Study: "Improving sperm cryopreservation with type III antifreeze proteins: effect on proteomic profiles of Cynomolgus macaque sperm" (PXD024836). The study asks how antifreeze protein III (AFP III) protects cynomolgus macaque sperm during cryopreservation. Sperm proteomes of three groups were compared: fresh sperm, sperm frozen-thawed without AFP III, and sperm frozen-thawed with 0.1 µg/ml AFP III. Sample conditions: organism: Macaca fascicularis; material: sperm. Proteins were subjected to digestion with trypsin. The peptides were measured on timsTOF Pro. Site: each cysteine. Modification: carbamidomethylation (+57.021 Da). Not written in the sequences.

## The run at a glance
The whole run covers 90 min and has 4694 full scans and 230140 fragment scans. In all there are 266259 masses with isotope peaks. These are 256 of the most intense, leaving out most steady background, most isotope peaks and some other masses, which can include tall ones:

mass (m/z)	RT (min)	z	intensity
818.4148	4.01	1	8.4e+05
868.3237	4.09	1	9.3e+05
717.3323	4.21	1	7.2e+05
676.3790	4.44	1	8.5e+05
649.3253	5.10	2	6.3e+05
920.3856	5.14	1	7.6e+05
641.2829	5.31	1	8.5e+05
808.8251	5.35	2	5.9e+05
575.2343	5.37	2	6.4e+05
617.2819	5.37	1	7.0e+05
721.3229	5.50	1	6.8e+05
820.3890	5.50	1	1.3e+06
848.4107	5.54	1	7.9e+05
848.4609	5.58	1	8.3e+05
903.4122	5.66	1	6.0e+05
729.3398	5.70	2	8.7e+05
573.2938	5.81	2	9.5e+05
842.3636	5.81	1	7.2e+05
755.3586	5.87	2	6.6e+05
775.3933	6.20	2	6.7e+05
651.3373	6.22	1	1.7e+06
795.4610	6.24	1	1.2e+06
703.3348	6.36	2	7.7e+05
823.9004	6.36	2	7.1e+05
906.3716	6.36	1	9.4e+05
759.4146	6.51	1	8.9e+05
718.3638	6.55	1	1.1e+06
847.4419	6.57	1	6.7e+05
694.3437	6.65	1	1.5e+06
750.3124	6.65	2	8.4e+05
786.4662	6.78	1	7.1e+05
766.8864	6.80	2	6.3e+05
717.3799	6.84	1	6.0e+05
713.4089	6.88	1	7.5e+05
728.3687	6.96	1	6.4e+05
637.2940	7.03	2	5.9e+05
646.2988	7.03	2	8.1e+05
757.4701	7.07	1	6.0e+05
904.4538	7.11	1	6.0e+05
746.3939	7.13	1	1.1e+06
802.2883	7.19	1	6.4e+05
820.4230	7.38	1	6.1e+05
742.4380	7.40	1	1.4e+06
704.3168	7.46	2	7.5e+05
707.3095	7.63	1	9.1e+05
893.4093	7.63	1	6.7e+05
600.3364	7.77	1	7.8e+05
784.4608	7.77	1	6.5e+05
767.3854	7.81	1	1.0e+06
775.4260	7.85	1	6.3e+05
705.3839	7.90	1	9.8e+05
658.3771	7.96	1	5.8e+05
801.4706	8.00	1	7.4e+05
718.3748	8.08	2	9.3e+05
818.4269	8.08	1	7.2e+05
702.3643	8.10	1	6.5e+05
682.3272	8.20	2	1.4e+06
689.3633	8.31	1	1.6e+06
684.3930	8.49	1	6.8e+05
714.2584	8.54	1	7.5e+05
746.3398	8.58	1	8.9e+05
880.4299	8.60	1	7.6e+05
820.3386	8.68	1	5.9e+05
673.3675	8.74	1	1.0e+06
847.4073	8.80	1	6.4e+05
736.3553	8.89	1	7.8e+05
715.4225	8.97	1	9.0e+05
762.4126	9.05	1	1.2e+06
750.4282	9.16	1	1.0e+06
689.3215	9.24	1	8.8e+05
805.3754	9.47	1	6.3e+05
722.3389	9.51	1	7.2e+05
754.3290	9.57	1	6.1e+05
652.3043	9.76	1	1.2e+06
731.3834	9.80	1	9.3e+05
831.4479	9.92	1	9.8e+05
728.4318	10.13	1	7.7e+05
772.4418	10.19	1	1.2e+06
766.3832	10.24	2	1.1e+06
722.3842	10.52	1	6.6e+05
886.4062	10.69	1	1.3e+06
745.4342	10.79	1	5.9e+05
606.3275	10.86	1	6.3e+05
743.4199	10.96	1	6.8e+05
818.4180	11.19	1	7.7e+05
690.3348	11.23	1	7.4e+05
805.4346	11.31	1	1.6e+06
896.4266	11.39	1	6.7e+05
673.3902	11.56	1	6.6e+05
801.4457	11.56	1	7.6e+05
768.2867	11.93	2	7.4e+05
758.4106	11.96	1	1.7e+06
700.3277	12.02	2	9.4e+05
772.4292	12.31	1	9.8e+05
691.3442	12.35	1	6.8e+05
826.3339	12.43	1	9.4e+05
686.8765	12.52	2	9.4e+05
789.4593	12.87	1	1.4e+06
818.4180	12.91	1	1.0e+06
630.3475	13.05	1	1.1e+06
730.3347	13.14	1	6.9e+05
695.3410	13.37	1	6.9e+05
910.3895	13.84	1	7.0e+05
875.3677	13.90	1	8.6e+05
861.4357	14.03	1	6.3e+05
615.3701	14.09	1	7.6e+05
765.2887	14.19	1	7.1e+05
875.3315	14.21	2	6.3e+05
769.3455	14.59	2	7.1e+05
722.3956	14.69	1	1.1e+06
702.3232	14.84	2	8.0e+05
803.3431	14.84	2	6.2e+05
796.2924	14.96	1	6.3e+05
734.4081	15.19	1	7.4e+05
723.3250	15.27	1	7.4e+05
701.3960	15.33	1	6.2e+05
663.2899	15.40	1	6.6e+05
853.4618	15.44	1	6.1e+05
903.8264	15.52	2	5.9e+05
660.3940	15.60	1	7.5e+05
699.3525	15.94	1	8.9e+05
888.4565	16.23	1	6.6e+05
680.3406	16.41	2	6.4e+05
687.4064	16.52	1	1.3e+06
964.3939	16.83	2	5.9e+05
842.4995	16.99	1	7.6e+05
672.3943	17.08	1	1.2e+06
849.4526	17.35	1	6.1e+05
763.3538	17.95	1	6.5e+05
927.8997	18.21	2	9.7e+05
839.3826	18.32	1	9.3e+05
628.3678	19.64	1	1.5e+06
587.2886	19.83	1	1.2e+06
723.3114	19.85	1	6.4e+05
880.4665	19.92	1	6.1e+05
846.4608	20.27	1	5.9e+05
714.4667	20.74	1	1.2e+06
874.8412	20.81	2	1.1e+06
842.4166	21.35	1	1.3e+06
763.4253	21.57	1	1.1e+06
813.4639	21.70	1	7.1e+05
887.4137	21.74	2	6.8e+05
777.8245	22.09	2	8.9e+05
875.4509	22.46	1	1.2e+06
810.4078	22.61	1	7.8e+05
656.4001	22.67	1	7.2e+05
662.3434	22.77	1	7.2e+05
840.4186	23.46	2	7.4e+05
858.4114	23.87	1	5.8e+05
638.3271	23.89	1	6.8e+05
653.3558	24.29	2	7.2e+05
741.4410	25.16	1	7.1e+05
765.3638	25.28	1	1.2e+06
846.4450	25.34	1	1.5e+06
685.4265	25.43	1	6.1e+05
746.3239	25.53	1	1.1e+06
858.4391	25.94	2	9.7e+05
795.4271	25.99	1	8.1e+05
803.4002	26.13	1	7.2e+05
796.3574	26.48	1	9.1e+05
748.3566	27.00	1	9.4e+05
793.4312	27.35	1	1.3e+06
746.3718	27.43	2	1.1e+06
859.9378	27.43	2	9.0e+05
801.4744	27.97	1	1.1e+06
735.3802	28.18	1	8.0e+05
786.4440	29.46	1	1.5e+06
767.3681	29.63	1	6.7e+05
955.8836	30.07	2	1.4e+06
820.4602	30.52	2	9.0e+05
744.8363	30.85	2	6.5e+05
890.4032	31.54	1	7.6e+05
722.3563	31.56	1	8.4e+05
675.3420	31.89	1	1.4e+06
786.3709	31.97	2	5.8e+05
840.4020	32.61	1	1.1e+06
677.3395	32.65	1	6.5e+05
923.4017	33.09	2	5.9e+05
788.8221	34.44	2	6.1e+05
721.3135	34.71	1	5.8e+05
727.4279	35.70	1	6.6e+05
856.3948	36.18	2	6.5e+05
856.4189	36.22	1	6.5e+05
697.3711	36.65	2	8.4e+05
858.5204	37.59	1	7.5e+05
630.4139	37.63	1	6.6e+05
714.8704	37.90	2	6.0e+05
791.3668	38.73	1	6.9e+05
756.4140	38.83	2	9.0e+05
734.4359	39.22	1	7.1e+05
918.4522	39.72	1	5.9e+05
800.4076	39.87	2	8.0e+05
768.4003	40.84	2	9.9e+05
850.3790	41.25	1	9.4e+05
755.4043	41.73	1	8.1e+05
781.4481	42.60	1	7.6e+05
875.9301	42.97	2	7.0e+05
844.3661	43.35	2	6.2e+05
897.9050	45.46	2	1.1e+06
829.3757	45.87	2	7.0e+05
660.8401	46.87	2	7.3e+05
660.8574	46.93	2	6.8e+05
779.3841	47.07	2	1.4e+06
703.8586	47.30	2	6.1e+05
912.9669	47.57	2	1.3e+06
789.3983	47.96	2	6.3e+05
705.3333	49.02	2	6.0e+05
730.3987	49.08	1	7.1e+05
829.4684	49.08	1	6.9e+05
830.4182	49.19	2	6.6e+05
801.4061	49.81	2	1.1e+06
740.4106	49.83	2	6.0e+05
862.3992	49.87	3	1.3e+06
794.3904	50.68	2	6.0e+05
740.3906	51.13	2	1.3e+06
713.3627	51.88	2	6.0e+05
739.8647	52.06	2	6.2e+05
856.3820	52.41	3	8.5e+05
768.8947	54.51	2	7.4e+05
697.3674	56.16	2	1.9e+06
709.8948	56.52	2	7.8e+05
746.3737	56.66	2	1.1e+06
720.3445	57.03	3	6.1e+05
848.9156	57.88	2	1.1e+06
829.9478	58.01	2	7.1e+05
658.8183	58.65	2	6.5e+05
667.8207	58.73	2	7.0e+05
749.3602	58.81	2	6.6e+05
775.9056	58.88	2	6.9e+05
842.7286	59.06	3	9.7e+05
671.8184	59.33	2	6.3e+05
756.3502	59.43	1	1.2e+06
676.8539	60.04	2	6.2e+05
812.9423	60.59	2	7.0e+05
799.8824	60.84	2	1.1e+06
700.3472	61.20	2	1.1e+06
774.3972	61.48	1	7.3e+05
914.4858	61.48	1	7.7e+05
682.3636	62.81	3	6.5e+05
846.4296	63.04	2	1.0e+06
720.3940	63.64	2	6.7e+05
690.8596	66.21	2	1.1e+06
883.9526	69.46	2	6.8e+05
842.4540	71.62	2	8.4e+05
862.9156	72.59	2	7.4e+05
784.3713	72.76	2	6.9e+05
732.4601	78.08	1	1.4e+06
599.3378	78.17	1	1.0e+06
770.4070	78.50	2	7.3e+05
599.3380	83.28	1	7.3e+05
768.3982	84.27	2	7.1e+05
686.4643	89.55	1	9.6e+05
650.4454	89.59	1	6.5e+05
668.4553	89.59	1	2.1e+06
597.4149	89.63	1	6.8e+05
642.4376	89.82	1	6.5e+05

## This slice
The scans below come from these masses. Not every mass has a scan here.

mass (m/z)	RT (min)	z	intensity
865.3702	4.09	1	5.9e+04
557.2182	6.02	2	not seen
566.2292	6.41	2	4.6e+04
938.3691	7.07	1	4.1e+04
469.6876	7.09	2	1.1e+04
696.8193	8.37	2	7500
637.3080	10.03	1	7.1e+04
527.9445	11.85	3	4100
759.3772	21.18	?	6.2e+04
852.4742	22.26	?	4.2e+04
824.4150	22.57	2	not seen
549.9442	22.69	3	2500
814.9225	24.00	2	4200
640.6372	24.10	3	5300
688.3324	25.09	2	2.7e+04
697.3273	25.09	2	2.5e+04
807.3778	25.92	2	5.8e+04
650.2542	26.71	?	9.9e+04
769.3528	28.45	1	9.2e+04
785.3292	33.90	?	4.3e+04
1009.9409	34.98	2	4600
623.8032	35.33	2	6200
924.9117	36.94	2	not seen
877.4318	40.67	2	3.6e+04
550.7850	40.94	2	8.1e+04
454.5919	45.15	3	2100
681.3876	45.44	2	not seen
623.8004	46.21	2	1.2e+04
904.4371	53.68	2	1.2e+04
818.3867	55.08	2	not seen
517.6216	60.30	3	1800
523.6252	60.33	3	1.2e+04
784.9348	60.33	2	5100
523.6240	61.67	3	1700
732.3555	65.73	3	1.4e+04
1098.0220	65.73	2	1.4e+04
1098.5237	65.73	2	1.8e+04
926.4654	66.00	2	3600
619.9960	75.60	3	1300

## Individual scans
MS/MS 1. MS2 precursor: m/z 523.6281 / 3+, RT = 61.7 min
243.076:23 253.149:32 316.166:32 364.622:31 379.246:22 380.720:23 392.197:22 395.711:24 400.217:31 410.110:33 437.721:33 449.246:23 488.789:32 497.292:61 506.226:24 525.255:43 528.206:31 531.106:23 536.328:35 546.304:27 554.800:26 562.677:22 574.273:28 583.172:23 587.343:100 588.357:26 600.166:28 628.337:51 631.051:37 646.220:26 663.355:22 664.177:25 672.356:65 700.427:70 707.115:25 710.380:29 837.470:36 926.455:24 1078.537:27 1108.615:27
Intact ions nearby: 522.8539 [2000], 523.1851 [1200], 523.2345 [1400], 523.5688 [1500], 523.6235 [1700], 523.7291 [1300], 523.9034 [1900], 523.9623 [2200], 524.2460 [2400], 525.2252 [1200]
Fragment assignments: y5 at 587.343, y6 +L at 700.427, y7 +H at 837.470, y9++ +GV at 497.292, y10 +D at 1108.615, y10++ at 554.800, y11++ +F at 628.337, y3-NH3 at 400.217
Matches:
1. LLSFDGVHLGIIER | strong

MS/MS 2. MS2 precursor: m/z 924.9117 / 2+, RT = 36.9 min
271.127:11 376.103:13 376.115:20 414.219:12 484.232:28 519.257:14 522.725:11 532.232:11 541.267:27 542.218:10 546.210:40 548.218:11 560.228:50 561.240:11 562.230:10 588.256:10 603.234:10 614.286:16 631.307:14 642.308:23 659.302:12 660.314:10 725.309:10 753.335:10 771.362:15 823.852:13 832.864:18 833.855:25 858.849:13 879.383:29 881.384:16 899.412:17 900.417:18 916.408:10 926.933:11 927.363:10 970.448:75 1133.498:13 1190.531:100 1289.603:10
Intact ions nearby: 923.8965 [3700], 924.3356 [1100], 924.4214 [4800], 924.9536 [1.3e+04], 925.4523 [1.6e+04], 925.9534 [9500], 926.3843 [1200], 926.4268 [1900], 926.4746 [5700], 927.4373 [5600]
Fragment assignments: y4 at 541.267, y5 +T at 642.308, y6 +E at 771.362, y7 +Q at 899.412, y8 +A at 970.448, y9 +Y at 1133.498, y10 +G at 1190.531, y11 +V at 1289.603, y14++ +EDM at 832.864, b5 at 560.228, b6 +V at 659.302, b8 +GY at 879.383, y6-H2O at 753.335, y14-H2O++ at 823.852, b5-H2O at 542.218, a6 at 631.307, prec-NH3++ at 916.408, internal EDM at 376.115, y7 M+1 at 900.417
Matches:
1. AIEDMVGYAQETQHEK | very strong

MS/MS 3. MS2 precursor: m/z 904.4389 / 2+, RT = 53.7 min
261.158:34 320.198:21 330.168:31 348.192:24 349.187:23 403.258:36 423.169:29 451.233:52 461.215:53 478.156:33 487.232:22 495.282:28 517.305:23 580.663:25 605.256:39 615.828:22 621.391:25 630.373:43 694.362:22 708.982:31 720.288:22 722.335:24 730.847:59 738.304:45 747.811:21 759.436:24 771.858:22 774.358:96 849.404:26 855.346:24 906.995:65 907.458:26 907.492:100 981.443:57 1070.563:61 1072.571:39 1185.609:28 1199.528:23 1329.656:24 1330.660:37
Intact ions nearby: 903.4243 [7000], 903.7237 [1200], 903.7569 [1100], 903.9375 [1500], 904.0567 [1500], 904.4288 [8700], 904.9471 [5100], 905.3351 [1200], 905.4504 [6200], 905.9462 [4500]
Fragment assignments: y5 at 517.305, y6 +I at 630.373, y10 at 1070.563, y11 +D at 1185.609, y13 +GS at 1329.656, y14++ +M at 730.847, y15++ +S at 774.358, b2 +FL at 261.158, b3 +S at 348.192, b7 at 738.304, y14-NH3++ at 722.335, b4-H2O at 461.215, b7-H2O at 720.288, a3 at 320.198, y13 M+1 at 1330.660
Matches:
1. FLSMGSDPTNQIDALAK | strong

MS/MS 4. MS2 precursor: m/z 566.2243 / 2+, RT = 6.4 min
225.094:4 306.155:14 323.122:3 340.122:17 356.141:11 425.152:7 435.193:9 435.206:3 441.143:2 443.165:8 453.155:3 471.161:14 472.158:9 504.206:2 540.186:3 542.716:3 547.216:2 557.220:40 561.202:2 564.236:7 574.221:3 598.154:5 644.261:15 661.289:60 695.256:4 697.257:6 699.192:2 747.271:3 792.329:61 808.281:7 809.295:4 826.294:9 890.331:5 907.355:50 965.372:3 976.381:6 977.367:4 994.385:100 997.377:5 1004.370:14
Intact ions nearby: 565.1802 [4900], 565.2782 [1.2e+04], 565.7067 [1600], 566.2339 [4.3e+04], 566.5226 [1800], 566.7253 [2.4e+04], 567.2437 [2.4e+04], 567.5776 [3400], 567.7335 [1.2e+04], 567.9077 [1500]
Fragment assignments: y2 +MR at 306.155, y3 +E at 435.193, y4 +E at 564.236, y5 +P at 661.289, y6 +M at 792.329, y7 +D at 907.355, y8 +S at 994.385, b2 +HS at 225.094, b3 +D at 340.122, b4 +M at 471.161, b6 +PE at 697.257, b7 +E at 826.294, y4-NH3 at 547.216, y5-NH3 at 644.261, y7-NH3 at 890.331, y8-H2O at 976.381, y8-NH3 at 977.367, b4-H2O at 453.155, b7-H2O at 808.281, a4 at 443.165, prec-H2O++ at 557.220, internal PEE at 356.141
Matches:
1. HSDMPEEMR | very strong

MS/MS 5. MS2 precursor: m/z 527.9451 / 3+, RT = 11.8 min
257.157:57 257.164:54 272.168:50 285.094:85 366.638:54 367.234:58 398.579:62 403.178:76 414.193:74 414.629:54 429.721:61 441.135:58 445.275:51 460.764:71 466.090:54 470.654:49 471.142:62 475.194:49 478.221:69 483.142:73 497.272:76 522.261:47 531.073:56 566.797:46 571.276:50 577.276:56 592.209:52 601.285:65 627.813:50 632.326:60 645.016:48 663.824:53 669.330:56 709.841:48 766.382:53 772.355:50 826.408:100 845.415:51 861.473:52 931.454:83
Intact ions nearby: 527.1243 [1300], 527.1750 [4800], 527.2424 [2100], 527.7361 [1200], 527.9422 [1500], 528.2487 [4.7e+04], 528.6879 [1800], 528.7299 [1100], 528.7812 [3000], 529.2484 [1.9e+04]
Fragment assignments: y8 at 931.454, b2 +KQ at 257.164, y7-H2O at 826.408, b8-NH3++ at 429.721
Matches:
1. KQPPSISHFGENIK | weak

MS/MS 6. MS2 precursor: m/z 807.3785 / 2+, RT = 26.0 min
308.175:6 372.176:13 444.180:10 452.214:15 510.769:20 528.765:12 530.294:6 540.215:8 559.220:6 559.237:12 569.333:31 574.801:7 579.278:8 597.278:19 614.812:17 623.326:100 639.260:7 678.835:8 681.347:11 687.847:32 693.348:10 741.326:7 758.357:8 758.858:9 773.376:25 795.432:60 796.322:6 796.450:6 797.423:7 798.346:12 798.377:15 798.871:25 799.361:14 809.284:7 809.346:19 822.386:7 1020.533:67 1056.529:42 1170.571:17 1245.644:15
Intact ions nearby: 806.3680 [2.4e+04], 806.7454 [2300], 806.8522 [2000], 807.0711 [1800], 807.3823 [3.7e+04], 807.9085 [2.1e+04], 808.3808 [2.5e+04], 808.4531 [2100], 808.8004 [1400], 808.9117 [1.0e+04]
Fragment assignments: y4 at 530.294, y6 +NE at 773.376, y9 +PSV at 1056.529, y9++ at 528.765, y10 +N at 1170.571, y11++ +W at 678.835, b3 +QEW at 444.180, b4-H2O at 540.215, prec-H2O++ at 798.377, prec-NH3++ at 798.871
Matches:
1. QEWNPSVNENQLR | strong

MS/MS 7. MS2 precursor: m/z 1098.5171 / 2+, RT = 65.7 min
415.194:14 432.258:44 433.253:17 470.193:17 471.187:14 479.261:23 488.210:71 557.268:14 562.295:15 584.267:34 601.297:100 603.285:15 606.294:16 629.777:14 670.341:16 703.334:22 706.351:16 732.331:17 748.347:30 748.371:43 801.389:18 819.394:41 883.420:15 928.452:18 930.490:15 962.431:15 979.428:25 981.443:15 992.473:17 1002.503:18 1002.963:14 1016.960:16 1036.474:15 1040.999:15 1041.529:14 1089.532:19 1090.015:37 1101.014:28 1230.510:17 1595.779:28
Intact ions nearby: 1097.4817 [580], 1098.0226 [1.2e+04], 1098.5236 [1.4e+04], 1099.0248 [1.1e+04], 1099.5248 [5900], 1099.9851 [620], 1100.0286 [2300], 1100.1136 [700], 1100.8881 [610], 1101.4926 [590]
Fragment assignments: y3 +WVK at 432.258, y7 at 930.490, y16++ at 992.473, y17++ +P at 1040.999, b4 at 488.210, b5 +I at 601.297, b6 +F at 748.371, b7 +A at 819.394, b8 +C at 979.428, b4-H2O at 470.193, b4-NH3 at 471.187, b5-NH3 at 584.267, b7-H2O at 801.389, prec-NH3++ at 1089.532, internal EWV at 415.194, internal FIFA at 479.261, internal QLEW at 557.268
Matches:
1. NPEFIFACSQAQQLEWVK at M+1 | weak
2. NPEFIFACSQAQ[Deamidated]QLEWVK | very weak
3. NPEFIFACSQAQQ[Deamidated]LEWVK | very weak
4. NPEFIFACSQ[Deamidated]AQQLEWVK | very weak

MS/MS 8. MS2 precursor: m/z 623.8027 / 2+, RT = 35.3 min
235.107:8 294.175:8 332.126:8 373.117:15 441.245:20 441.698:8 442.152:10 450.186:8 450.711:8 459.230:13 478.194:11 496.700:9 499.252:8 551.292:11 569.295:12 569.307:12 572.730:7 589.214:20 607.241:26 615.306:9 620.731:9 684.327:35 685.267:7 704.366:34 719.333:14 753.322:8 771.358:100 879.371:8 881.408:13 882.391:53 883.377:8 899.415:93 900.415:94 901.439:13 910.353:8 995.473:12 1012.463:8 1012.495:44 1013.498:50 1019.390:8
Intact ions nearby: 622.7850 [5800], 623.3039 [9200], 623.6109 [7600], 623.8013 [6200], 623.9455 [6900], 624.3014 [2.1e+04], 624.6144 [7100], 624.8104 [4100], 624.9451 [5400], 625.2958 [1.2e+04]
Fragment assignments: y2 +FK at 294.175, y3 +F at 441.245, y4 +Q at 569.307, y5 +D at 684.327, y6 +S at 771.358, y7 +Q at 899.415, y8 +I at 1012.495, b2 +AY at 235.107, y4-H2O at 551.292, y7-H2O at 881.408, y7-NH3 at 882.391, y7-NH3++ at 441.698, y8-NH3 at 995.473, y7 M+1 at 900.415, y8 M+1 at 1013.498
Matches:
1. AYIQSDQFFK | very strong

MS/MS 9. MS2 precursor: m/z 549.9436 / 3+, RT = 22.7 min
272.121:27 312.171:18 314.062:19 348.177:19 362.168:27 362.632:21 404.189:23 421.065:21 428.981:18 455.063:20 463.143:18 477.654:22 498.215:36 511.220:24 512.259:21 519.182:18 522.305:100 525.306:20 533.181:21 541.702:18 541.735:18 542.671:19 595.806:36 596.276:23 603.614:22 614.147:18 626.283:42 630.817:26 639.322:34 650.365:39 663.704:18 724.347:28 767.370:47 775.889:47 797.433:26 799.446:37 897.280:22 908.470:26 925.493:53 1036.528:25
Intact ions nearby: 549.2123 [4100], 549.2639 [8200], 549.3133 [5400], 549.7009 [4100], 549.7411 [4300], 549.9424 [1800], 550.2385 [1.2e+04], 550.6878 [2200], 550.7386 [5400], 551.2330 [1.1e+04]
Fragment assignments: y2 +HR at 312.171, y4 +PL at 522.305, y5 +Q at 650.365, y6 +F at 797.433, y7 +Q at 925.493, y9++ +HQ at 595.806, y10++ +S at 639.322, y13++ +SSV at 775.889, b3 +PSS at 272.121, b7++ at 362.168, y7-NH3 at 908.470, y8-NH3 at 1036.528, y13-NH3++ at 767.370, internal QQF at 404.189
Matches:
1. PSSVSHQQFQPLHR | very strong

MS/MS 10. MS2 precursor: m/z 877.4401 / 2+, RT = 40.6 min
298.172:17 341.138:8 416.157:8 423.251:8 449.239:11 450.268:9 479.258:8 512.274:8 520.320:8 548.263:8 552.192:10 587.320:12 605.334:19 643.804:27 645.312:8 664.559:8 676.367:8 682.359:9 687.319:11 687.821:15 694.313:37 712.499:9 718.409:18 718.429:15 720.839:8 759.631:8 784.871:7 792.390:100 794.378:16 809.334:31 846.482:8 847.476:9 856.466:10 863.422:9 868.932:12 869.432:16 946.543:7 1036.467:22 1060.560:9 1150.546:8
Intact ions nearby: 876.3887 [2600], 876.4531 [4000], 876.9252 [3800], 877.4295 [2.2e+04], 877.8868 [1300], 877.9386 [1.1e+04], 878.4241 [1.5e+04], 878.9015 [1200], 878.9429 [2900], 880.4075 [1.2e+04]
Fragment assignments: y4 at 449.239, y7 +GGM at 694.313, y8 +D at 809.334, y10 +QV at 1036.467, y12++ +HL at 643.804, y13++ +S at 687.319, y15++ +PL at 792.390, b6 at 605.334, b7 +L at 718.429, b8 +Q at 846.482, b10 +VD at 1060.560, b5-H2O at 450.268, b6-H2O at 587.320, prec-NH3++ at 868.932, internal PLS at 298.172, y13++ M+1 at 687.821, prec-NH3++ M+1 at 869.432
Matches:
1. GIPLSHLQVDGGMTSNK | very strong

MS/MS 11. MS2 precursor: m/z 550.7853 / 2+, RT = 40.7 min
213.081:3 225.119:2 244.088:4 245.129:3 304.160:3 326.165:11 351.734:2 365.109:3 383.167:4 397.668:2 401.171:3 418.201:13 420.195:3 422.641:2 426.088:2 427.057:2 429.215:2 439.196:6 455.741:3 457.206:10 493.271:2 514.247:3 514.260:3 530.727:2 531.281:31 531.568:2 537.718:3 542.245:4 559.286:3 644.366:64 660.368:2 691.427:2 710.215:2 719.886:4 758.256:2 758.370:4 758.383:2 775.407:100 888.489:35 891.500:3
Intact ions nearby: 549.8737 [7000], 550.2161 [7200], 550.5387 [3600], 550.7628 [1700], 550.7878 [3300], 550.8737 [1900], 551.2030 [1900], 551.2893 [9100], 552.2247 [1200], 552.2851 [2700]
Fragment assignments: y3 +QDR at 418.201, y4 +L at 531.281, y5 +I at 644.366, y6 +M at 775.407, y7 +I at 888.489, y8++ +P at 493.271, b2 +DP at 213.081, b3 +I at 326.165, b4 +M at 457.206, y3-NH3 at 401.171, y4-NH3 at 514.260, y6-NH3 at 758.383, b4-H2O at 439.196, internal QD at 244.088, internal IM at 245.129
Matches:
1. DPIMILQDR | very strong

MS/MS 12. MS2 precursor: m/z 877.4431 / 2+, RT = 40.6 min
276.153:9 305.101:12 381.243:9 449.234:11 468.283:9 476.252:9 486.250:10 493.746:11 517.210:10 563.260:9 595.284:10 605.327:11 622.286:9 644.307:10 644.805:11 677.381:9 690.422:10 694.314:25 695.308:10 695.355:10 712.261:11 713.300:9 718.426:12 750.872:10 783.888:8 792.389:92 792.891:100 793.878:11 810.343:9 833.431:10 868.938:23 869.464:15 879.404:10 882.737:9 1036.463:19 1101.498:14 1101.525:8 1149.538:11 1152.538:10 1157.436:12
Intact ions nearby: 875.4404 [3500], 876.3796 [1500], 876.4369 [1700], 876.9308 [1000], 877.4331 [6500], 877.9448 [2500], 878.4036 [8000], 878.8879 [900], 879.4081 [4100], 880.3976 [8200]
The same precursor as scan 10 and at about the same time. The peaks in common include that scan's b6, b7, y4, y7, y10 and y15++.
Fragment assignments: y4 at 449.234, y7 +GGM at 694.314, y10 +QVD at 1036.463, y11 +L at 1149.538, y15++ at 792.389, b4 at 381.243, b5 +S at 468.283, b6 +H at 605.327, b7 +L at 718.426, y5-NH3 at 563.260, y15-NH3++ at 783.888, b13-NH3++ at 644.805, b14-NH3++ at 695.355, a7 at 690.422, prec-NH3++ at 868.938, y15++ M+1 at 792.891
Matches:
1. GIPLSHLQVDGGMTSNK | strong

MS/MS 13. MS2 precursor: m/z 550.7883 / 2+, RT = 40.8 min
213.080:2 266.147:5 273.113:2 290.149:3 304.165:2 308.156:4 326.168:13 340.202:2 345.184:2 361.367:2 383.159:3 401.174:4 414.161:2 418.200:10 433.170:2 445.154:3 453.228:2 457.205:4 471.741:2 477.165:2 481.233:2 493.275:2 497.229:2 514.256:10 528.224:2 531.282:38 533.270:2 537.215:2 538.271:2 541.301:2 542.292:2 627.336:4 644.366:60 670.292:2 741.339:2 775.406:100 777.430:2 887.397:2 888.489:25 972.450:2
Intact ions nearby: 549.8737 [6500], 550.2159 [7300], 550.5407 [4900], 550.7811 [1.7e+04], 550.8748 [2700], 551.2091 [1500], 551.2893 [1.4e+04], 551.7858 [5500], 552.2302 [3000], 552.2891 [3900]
The same precursor as scan 11 and at about the same time. Shared peaks include scan 11's b3, b4, y3, y4, y5, y6, y7 and y8++.
Fragment assignments: y3 +QDR at 418.200, y4 +L at 531.282, y4++ at 266.147, y5 +I at 644.366, y6 +M at 775.406, y7 +I at 888.489, y8++ +P at 493.275, b3 +DPI at 326.168, b4 +M at 457.205, y2-NH3 at 273.113, y3-NH3 at 401.174, y4-NH3 at 514.256, y5-NH3 at 627.336, b3-H2O at 308.156
Matches:
1. DPIMILQDR | very strong

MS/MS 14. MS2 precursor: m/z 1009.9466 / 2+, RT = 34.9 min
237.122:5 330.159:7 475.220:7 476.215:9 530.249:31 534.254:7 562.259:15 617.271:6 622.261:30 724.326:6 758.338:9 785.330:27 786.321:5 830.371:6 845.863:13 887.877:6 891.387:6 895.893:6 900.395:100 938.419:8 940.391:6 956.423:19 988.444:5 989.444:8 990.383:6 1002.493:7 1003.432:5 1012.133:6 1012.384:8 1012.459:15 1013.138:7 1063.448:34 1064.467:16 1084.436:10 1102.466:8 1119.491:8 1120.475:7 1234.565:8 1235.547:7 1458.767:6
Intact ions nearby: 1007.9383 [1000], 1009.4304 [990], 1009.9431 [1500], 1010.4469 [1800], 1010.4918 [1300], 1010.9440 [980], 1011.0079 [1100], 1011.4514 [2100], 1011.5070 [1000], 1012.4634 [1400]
Fragment assignments: y4 at 530.249, y5 +S at 617.271, y8 +PEG at 900.395, y9 +Y at 1063.448, y10 +K[Carbamyl] at 1234.565, y14++ at 895.893, b3 +DIT at 330.159, b5 +YE at 622.261, b6 +Y at 785.330, b7 +K[Carbamyl] at 956.423, b8 +Y at 1119.491, y7-NH3 at 786.321, b4-H2O at 475.220, b7-H2O at 938.419, b8-NH3 at 1102.466
Matches:
1. DITYEYK[Carbamyl]YPEGSPEER | weak

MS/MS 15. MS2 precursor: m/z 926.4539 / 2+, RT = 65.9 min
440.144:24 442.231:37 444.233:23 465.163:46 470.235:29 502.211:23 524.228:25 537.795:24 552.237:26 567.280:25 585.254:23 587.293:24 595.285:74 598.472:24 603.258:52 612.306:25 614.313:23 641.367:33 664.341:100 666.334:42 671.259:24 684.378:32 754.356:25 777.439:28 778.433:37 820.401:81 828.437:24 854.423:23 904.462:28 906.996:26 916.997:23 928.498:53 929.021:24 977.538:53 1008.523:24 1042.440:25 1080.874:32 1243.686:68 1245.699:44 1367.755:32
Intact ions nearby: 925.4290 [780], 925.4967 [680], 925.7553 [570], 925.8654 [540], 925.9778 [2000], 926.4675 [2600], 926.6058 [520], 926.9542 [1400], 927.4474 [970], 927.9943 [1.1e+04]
Fragment assignments: y6 at 664.341, y7 +L at 777.439, y9 +SL at 977.538, b4 at 442.231, y13-H2O++ at 754.356
Matches:
1. NVLDCCISLLTESSLK | moderate

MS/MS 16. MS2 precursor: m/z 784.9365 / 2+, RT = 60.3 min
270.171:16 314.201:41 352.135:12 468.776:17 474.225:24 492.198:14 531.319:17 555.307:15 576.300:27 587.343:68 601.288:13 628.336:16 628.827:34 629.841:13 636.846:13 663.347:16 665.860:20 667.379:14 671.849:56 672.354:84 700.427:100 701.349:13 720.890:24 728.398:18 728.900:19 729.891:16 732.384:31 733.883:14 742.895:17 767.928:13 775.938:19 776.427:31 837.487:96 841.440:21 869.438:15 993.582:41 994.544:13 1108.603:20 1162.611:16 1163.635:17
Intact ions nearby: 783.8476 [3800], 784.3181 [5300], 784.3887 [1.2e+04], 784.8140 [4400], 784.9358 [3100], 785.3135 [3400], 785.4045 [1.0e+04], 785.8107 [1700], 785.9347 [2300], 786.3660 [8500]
Same neutral mass as scan 1, at another charge. Recurring here: that scan's y5, y6, y7, y10 and y11++.
Fragment assignments: y5 at 587.343, y6 +L at 700.427, y7 +H at 837.487, y8++ +V at 468.776, y9 +G at 993.582, y10 +D at 1108.603, y11++ +F at 628.336, y12++ +S at 671.849, y13++ +L at 728.398, b3 +LLS at 314.201, b5 +FD at 576.300, b7 +GV at 732.384, b8 +H at 869.438, y12-NH3++ at 663.347, prec-H2O++ at 775.938, prec-NH3++ at 776.427, y12++ M+1 at 672.354, y13++ M+1 at 728.900
Matches:
1. LLSFDGVHLGIIER | very strong

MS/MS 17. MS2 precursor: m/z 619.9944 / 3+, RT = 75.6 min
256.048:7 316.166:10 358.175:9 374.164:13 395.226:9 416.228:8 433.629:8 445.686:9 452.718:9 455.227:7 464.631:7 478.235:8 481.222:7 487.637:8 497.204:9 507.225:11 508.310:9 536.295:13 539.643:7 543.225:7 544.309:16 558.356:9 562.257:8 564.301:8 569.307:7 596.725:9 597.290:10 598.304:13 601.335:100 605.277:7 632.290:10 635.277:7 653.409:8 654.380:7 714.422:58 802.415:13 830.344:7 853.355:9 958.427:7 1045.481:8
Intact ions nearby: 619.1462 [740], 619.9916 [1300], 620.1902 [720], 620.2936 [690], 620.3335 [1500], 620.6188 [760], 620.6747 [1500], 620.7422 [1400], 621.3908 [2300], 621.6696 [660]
Fragment assignments: y7 at 601.335, y8 +I at 714.422, b3 +LAM at 316.166
Matches:
1. LAMAGPEFVEVIGGLGAAR | weak

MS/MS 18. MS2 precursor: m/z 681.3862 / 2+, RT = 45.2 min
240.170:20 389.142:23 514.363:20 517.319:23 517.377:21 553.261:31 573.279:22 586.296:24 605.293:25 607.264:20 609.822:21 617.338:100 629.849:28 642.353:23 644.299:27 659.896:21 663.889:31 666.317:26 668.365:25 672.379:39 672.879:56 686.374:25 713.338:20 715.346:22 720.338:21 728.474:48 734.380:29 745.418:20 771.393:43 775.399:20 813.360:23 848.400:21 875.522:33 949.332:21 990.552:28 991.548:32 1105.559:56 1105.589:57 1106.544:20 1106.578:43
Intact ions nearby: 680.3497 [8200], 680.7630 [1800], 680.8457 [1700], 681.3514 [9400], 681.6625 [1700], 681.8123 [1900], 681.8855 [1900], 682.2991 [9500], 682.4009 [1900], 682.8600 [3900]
Fragment assignments: y4 at 514.363, y7 +FVD at 875.522, y8 +D at 990.552, y9 +D at 1105.589, y10++ +K at 617.338, b7 at 848.400, b2-NH3 at 240.170, prec-H2O++ at 672.379, prec-NH3++ at 672.879, y8 M+1 at 991.548
Matches:
1. KKDDFVDLLLR | very strong

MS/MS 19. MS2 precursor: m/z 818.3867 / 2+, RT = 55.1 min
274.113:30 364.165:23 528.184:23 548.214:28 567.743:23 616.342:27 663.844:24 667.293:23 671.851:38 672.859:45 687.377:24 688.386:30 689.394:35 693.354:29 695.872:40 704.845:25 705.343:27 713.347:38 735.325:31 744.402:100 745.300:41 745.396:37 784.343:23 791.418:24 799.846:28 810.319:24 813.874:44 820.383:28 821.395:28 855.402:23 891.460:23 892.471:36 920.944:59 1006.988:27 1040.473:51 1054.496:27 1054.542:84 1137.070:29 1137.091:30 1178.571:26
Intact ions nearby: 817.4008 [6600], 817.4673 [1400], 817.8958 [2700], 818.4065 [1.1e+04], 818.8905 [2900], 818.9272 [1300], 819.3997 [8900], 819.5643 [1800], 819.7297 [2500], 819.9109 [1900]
Fragment assignments: y3 +CGK at 364.165, y6 +PLL at 687.377, y7 +G at 744.402, y8 +F at 891.460, y9 +Y at 1054.542, b6 at 745.300
Matches:
1. STETYYFGPLLCGK | moderate

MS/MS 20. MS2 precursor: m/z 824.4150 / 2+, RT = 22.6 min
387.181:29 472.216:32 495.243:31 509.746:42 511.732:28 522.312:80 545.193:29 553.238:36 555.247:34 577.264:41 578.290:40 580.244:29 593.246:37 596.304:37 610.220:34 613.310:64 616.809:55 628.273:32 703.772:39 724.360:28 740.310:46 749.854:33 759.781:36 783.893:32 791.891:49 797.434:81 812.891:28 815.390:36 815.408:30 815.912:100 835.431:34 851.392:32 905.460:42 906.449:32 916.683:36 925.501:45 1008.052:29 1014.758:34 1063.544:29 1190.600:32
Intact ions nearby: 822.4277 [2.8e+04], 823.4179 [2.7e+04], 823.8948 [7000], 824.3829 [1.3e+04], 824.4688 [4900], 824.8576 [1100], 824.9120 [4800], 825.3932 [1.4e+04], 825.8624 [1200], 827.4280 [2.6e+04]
Same neutral mass as scan 9, at another charge and at about the same time. Shared peaks include scan 9's y4, y6 and y7.
Fragment assignments: y4 at 522.312, y6 +FQ at 797.434, y7 +Q at 925.501, y9 +HQ at 1190.600, b8 at 851.392, b6-H2O at 577.264, b10-NH3++ at 555.247, prec-H2O++ at 815.408, prec-NH3++ at 815.912
Matches:
1. PSSVSHQQFQPLHR | moderate

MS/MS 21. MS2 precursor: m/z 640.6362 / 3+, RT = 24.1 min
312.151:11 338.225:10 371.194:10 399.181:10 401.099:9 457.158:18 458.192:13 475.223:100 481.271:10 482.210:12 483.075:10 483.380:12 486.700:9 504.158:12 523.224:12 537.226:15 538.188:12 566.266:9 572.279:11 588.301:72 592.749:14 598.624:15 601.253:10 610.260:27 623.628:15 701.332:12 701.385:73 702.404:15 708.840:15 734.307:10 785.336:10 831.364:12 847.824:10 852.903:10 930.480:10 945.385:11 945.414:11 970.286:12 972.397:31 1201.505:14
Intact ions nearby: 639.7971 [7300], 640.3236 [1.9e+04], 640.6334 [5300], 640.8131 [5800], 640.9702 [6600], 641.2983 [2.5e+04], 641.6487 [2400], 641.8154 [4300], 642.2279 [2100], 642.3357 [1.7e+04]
Fragment assignments: y4 at 475.223, y5 +I at 588.301, y6 +I at 701.385, y8 +TQ at 930.480, y12++ at 708.840, b11++ at 610.260, y4-NH3 at 458.192, b3-H2O at 312.151, b4-H2O at 399.181, b9-H2O at 972.397, b9-H2O++ at 486.700, b10-H2O++ at 537.226, b11-H2O at 1201.505, b11-H2O++ at 601.253
Matches:
1. ESISSHEGYTQIIANDR | strong

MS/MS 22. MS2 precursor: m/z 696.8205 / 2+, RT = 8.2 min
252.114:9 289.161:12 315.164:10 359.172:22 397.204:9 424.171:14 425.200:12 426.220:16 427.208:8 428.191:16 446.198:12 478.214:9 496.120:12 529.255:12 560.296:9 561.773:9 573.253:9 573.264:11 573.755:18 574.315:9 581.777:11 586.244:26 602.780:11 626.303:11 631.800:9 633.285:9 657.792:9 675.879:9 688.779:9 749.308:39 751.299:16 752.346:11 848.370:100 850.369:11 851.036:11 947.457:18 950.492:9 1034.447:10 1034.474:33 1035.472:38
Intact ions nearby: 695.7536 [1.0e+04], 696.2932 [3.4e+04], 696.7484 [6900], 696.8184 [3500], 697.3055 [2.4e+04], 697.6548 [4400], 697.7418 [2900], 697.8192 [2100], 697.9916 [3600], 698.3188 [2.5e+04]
Fragment assignments: y3 +GGR at 289.161, y4 +H at 426.220, y5 +C at 586.244, y6 +Y at 749.308, y7 +V at 848.370, y8 +V at 947.457, y9 +S at 1034.474, y10++ +Q at 581.777, b3 +MVQ at 359.172, b4 +S at 446.198, y10-NH3++ at 573.264, b4-H2O at 428.191, internal VQS at 315.164, y9 M+1 at 1035.472
Matches:
1. MVQSVVYCHGGR | very strong

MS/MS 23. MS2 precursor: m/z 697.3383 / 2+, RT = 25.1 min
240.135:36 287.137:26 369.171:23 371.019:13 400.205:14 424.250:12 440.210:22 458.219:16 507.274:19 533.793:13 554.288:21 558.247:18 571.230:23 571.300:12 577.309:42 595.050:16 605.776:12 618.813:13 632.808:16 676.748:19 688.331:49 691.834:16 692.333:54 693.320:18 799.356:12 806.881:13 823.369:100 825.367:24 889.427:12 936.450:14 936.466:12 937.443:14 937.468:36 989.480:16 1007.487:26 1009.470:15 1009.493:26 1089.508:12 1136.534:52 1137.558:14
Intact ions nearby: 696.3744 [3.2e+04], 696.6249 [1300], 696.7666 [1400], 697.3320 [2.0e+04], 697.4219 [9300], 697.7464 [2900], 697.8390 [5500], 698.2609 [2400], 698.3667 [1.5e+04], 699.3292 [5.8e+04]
Fragment assignments: y5 at 577.309, y6 +D at 692.333, y7 +M at 823.369, y8 +I at 936.466, y9 +A at 1007.487, y10 +E at 1136.534, y11++ +K at 632.808, b4 at 458.219, b5 +I at 571.300, y9-H2O at 989.480, b2-H2O at 240.135, b3-H2O at 369.171, b4-H2O at 440.210, b5-NH3 at 554.288, b7-H2O at 799.356, prec-H2O++ at 688.331
Matches:
1. EKEAIMDAVMTR | very strong

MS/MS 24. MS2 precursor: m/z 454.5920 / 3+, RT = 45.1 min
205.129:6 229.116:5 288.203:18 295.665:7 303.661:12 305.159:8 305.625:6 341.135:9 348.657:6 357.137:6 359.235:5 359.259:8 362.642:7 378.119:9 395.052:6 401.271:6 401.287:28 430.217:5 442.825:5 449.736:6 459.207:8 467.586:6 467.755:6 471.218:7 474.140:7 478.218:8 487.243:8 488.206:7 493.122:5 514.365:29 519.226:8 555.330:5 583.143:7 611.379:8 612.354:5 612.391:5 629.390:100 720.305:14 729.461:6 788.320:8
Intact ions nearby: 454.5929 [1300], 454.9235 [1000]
Fragment assignments: y2 +LR at 288.203, y3 +L at 401.287, y4 +L at 514.365, y5 +D at 629.390, b4 at 487.243, y5-H2O at 611.379, y5-NH3 at 612.354, internal DL at 229.116
Matches:
1. KKDDFVDLLLR | very strong

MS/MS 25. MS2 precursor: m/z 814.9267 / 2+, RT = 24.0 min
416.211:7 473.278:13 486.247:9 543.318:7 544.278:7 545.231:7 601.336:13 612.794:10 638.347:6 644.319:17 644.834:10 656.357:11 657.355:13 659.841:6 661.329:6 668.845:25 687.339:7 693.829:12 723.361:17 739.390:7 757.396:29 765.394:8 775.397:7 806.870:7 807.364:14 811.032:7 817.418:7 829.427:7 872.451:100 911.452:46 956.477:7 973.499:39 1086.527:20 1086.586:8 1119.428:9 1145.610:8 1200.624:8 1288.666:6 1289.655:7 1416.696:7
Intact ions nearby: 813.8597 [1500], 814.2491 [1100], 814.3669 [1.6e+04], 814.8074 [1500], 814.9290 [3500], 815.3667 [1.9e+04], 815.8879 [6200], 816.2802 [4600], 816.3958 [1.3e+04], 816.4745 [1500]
Fragment assignments: y4 at 473.278, y5 +Q at 601.336, y7 +SS at 775.397, y8 +P at 872.451, y9 +T at 973.499, y10 +L at 1086.586, y12 +GG at 1200.624, y14 +ES at 1416.696, y15++ +I at 765.394, b5 at 486.247, b7 +GL at 656.357, b8 +T at 757.396, y9-NH3 at 956.477, b7-H2O at 638.347, b8-H2O at 739.390, internal SSQL at 416.211
Matches:
1. VIESGGLTPSSQLQGR | very strong

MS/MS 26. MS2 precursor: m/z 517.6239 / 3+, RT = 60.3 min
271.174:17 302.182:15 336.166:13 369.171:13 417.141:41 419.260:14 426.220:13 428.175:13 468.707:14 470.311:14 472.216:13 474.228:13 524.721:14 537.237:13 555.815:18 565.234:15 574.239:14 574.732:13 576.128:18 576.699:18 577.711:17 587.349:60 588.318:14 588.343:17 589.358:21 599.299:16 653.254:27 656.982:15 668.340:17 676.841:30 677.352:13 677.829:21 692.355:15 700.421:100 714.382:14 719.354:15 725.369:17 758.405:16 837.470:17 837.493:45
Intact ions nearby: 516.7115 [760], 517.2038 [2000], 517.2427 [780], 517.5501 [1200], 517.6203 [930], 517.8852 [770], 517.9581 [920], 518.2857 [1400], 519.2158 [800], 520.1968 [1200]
Fragment assignments: none
Matches: unknown

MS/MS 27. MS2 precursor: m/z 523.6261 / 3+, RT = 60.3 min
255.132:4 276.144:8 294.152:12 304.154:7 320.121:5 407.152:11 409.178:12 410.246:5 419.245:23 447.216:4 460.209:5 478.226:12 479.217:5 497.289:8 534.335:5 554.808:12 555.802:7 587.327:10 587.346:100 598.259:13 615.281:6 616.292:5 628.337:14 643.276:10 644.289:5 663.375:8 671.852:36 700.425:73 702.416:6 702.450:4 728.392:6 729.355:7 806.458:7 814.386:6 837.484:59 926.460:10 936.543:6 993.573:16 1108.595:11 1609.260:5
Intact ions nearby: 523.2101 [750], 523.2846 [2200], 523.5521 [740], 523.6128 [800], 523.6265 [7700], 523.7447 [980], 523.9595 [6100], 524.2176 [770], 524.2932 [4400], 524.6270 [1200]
Same neutral mass as scan 16, in a different charge state and at about the same time. Recurring here: scan 16's y5, y6, y7, y9, y10, y11++, y12++ and y13++.
Fragment assignments: y2 +ER at 304.154, y5 +GII at 587.346, y6 +L at 700.425, y7 +H at 837.484, y7++ at 419.245, y8 +V at 936.543, y9 +G at 993.573, y9++ at 497.289, y10 +D at 1108.595, y10++ at 554.808, y11++ +F at 628.337, y12++ +S at 671.852, y13++ +L at 728.392, y7-H2O++ at 410.246, internal GVH at 294.152, internal FDG at 320.121, internal SFDG at 407.152, internal DGVH at 409.178
Matches:
1. LLSFDGVHLGIIER | very strong

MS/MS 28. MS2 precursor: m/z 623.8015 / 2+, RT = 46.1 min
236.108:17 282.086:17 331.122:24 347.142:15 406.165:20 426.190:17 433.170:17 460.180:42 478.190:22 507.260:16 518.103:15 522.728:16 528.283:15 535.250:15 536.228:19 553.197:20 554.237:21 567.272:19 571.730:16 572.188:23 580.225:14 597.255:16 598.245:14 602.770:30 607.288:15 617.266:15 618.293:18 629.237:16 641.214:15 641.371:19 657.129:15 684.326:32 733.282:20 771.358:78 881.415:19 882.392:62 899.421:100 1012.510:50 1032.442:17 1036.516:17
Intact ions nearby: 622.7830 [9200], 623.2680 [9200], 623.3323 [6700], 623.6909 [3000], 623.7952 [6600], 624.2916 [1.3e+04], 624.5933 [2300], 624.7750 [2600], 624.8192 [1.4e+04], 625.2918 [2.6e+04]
The same precursor as scan 8, but 11 min later. Shared peaks include scan 8's y5, y6, y7 and y8.
Fragment assignments: y5 at 684.326, y6 +S at 771.358, y7 +Q at 899.421, y8 +I at 1012.510, y7-H2O at 881.415, y7-NH3 at 882.392, internal QSD at 331.122, internal SDQF at 478.190
Matches:
1. AYIQSDQFFK | strong

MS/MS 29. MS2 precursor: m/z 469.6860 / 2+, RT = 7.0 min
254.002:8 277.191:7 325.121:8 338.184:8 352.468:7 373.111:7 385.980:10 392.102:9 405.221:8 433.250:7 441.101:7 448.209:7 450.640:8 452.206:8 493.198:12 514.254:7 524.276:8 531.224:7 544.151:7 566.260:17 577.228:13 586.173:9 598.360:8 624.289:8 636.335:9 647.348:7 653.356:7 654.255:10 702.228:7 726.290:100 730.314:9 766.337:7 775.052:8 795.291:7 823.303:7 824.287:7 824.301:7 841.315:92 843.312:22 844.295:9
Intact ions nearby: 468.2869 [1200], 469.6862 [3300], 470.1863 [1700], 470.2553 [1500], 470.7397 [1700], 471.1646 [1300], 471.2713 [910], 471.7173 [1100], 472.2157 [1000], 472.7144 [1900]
Fragment assignments: y4 at 566.260, y5 +C at 726.290, y6 +D at 841.315, b3 +PDC at 373.111, y6-H2O at 823.303, y6-NH3 at 824.287, y6-H2O M+1 at 824.301
Matches:
1. PDCNNYR | very strong

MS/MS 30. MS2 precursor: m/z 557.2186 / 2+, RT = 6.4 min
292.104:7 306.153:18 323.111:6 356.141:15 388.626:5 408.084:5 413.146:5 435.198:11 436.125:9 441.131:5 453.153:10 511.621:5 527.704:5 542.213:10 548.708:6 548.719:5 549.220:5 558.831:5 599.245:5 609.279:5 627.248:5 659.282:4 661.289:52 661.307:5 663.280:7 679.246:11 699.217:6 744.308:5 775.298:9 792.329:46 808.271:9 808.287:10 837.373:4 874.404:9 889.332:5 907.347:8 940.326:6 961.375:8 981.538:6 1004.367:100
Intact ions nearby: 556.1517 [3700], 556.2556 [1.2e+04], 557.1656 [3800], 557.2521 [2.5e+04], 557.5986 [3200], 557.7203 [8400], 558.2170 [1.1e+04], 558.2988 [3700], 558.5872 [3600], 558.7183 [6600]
Compared with scan 4, this peptide measures about 18.01 Da lighter. Recurring here: scan 4's y2, y3, y5, y6 and y7. Moved by the same mass: scan 4's b4 to 453.153, b6 to 679.246, b7 to 808.287.
Fragment assignments: y2 +MR at 306.153, y3 +E at 435.198, y5 +PE at 661.289, y6 +M at 792.329, y7 +D at 907.347, b4 at 453.153, b6 +PE at 679.246, b7 +E at 808.287, y6-NH3 at 775.298, y7-H2O at 889.332, prec-NH3++ at 548.708, internal PEE at 356.141, internal S[Dehydrated]DMP at 413.146
Matches:
1. HS[Dehydrated]DMPEEMR | weak
2. HSD[Dehydrated]MPEEMR | very weak

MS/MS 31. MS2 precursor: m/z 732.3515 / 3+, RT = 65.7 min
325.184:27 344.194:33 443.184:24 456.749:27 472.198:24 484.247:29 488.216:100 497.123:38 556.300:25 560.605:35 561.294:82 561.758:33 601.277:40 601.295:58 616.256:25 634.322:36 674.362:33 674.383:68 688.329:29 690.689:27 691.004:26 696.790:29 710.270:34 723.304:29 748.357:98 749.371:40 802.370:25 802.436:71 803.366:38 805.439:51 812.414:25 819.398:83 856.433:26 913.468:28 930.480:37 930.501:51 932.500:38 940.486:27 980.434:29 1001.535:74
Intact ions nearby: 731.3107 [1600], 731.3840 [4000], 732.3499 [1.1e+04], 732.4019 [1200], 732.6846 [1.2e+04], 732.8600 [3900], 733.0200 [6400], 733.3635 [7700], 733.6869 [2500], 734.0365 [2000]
Fragment assignments: y4 at 561.294, y5 +L at 674.383, y6 +Q at 802.436, y7 +Q at 930.501, y8 +A at 1001.535, b4 at 488.216, b5 +I at 601.295, b6 +F at 748.357, b7 +A at 819.398, y7-NH3 at 913.468, y7-H2O++ at 456.749, y9-H2O++ at 556.300, b7-NH3 at 802.370, internal PEFIF at 634.322
Matches:
1. NPEFIFACSQAQQLEWVK | very strong

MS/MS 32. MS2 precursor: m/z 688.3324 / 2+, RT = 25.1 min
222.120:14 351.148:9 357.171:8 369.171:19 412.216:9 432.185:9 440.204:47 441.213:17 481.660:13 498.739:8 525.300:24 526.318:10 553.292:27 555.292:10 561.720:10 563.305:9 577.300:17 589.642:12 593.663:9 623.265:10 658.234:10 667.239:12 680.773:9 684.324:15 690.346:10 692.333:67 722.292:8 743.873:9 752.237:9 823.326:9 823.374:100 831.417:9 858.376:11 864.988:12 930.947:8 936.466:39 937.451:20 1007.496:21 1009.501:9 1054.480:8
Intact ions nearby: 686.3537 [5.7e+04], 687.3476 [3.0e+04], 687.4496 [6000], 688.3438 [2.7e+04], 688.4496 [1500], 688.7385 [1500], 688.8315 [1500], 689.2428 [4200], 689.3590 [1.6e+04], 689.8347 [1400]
Fragment assignments: y5 at 577.300, y6 +D at 692.333, y7 +M at 823.374, y8 +I at 936.466, y9 +A at 1007.496, b3 +[Glu->pyro-Glu]-EKE at 369.171, b4 +A at 440.204, b5 +I at 553.292, b6 +M at 684.324, b2-H2O at 222.120, a4 at 412.216, a5 at 525.300
Matches:
1. [Glu->pyro-Glu]-EKEAIMDAVMTR | weak

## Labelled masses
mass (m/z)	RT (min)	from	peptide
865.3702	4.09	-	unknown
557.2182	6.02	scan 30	HS[Dehydrated]DMPEEMR (site uncertain)
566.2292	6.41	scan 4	HSDMPEEMR
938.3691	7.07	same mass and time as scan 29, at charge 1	PDCNNYR
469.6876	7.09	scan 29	PDCNNYR
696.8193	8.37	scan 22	MVQSVVYCHGGR
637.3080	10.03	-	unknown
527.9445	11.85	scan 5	KQPPSISHFGENIK (uncertain)
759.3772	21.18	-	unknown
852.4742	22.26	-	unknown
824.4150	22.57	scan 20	PSSVSHQQFQPLHR (uncertain)
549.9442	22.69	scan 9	PSSVSHQQFQPLHR
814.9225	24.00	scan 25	VIESGGLTPSSQLQGR
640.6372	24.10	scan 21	ESISSHEGYTQIIANDR
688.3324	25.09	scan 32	[Glu->pyro-Glu]-EKEAIMDAVMTR (only a guess)
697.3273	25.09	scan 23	EKEAIMDAVMTR
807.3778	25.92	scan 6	QEWNPSVNENQLR
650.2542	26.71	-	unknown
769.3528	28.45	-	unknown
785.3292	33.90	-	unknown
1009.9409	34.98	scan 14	DITYEYK[Carbamyl]YPEGSPEER (only a guess)
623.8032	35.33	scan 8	AYIQSDQFFK
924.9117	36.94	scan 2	AIEDMVGYAQETQHEK
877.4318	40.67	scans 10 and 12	GIPLSHLQVDGGMTSNK
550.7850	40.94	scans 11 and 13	DPIMILQDR
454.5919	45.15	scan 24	KKDDFVDLLLR
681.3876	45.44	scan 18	KKDDFVDLLLR
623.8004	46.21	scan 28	AYIQSDQFFK
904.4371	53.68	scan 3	FLSMGSDPTNQIDALAK
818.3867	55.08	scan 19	STETYYFGPLLCGK (uncertain)
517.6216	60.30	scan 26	unknown
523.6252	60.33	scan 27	LLSFDGVHLGIIER
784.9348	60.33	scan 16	LLSFDGVHLGIIER
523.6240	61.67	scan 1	LLSFDGVHLGIIER
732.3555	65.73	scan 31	NPEFIFACSQAQQLEWVK
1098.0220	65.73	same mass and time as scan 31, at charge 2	NPEFIFACSQAQQLEWVK
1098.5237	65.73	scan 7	NPEFIFACSQAQQLEWVK at M+1 (uncertain)
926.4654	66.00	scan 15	NVLDCCISLLTESSLK (uncertain)
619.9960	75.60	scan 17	LAMAGPEFVEVIGGLGAAR (uncertain)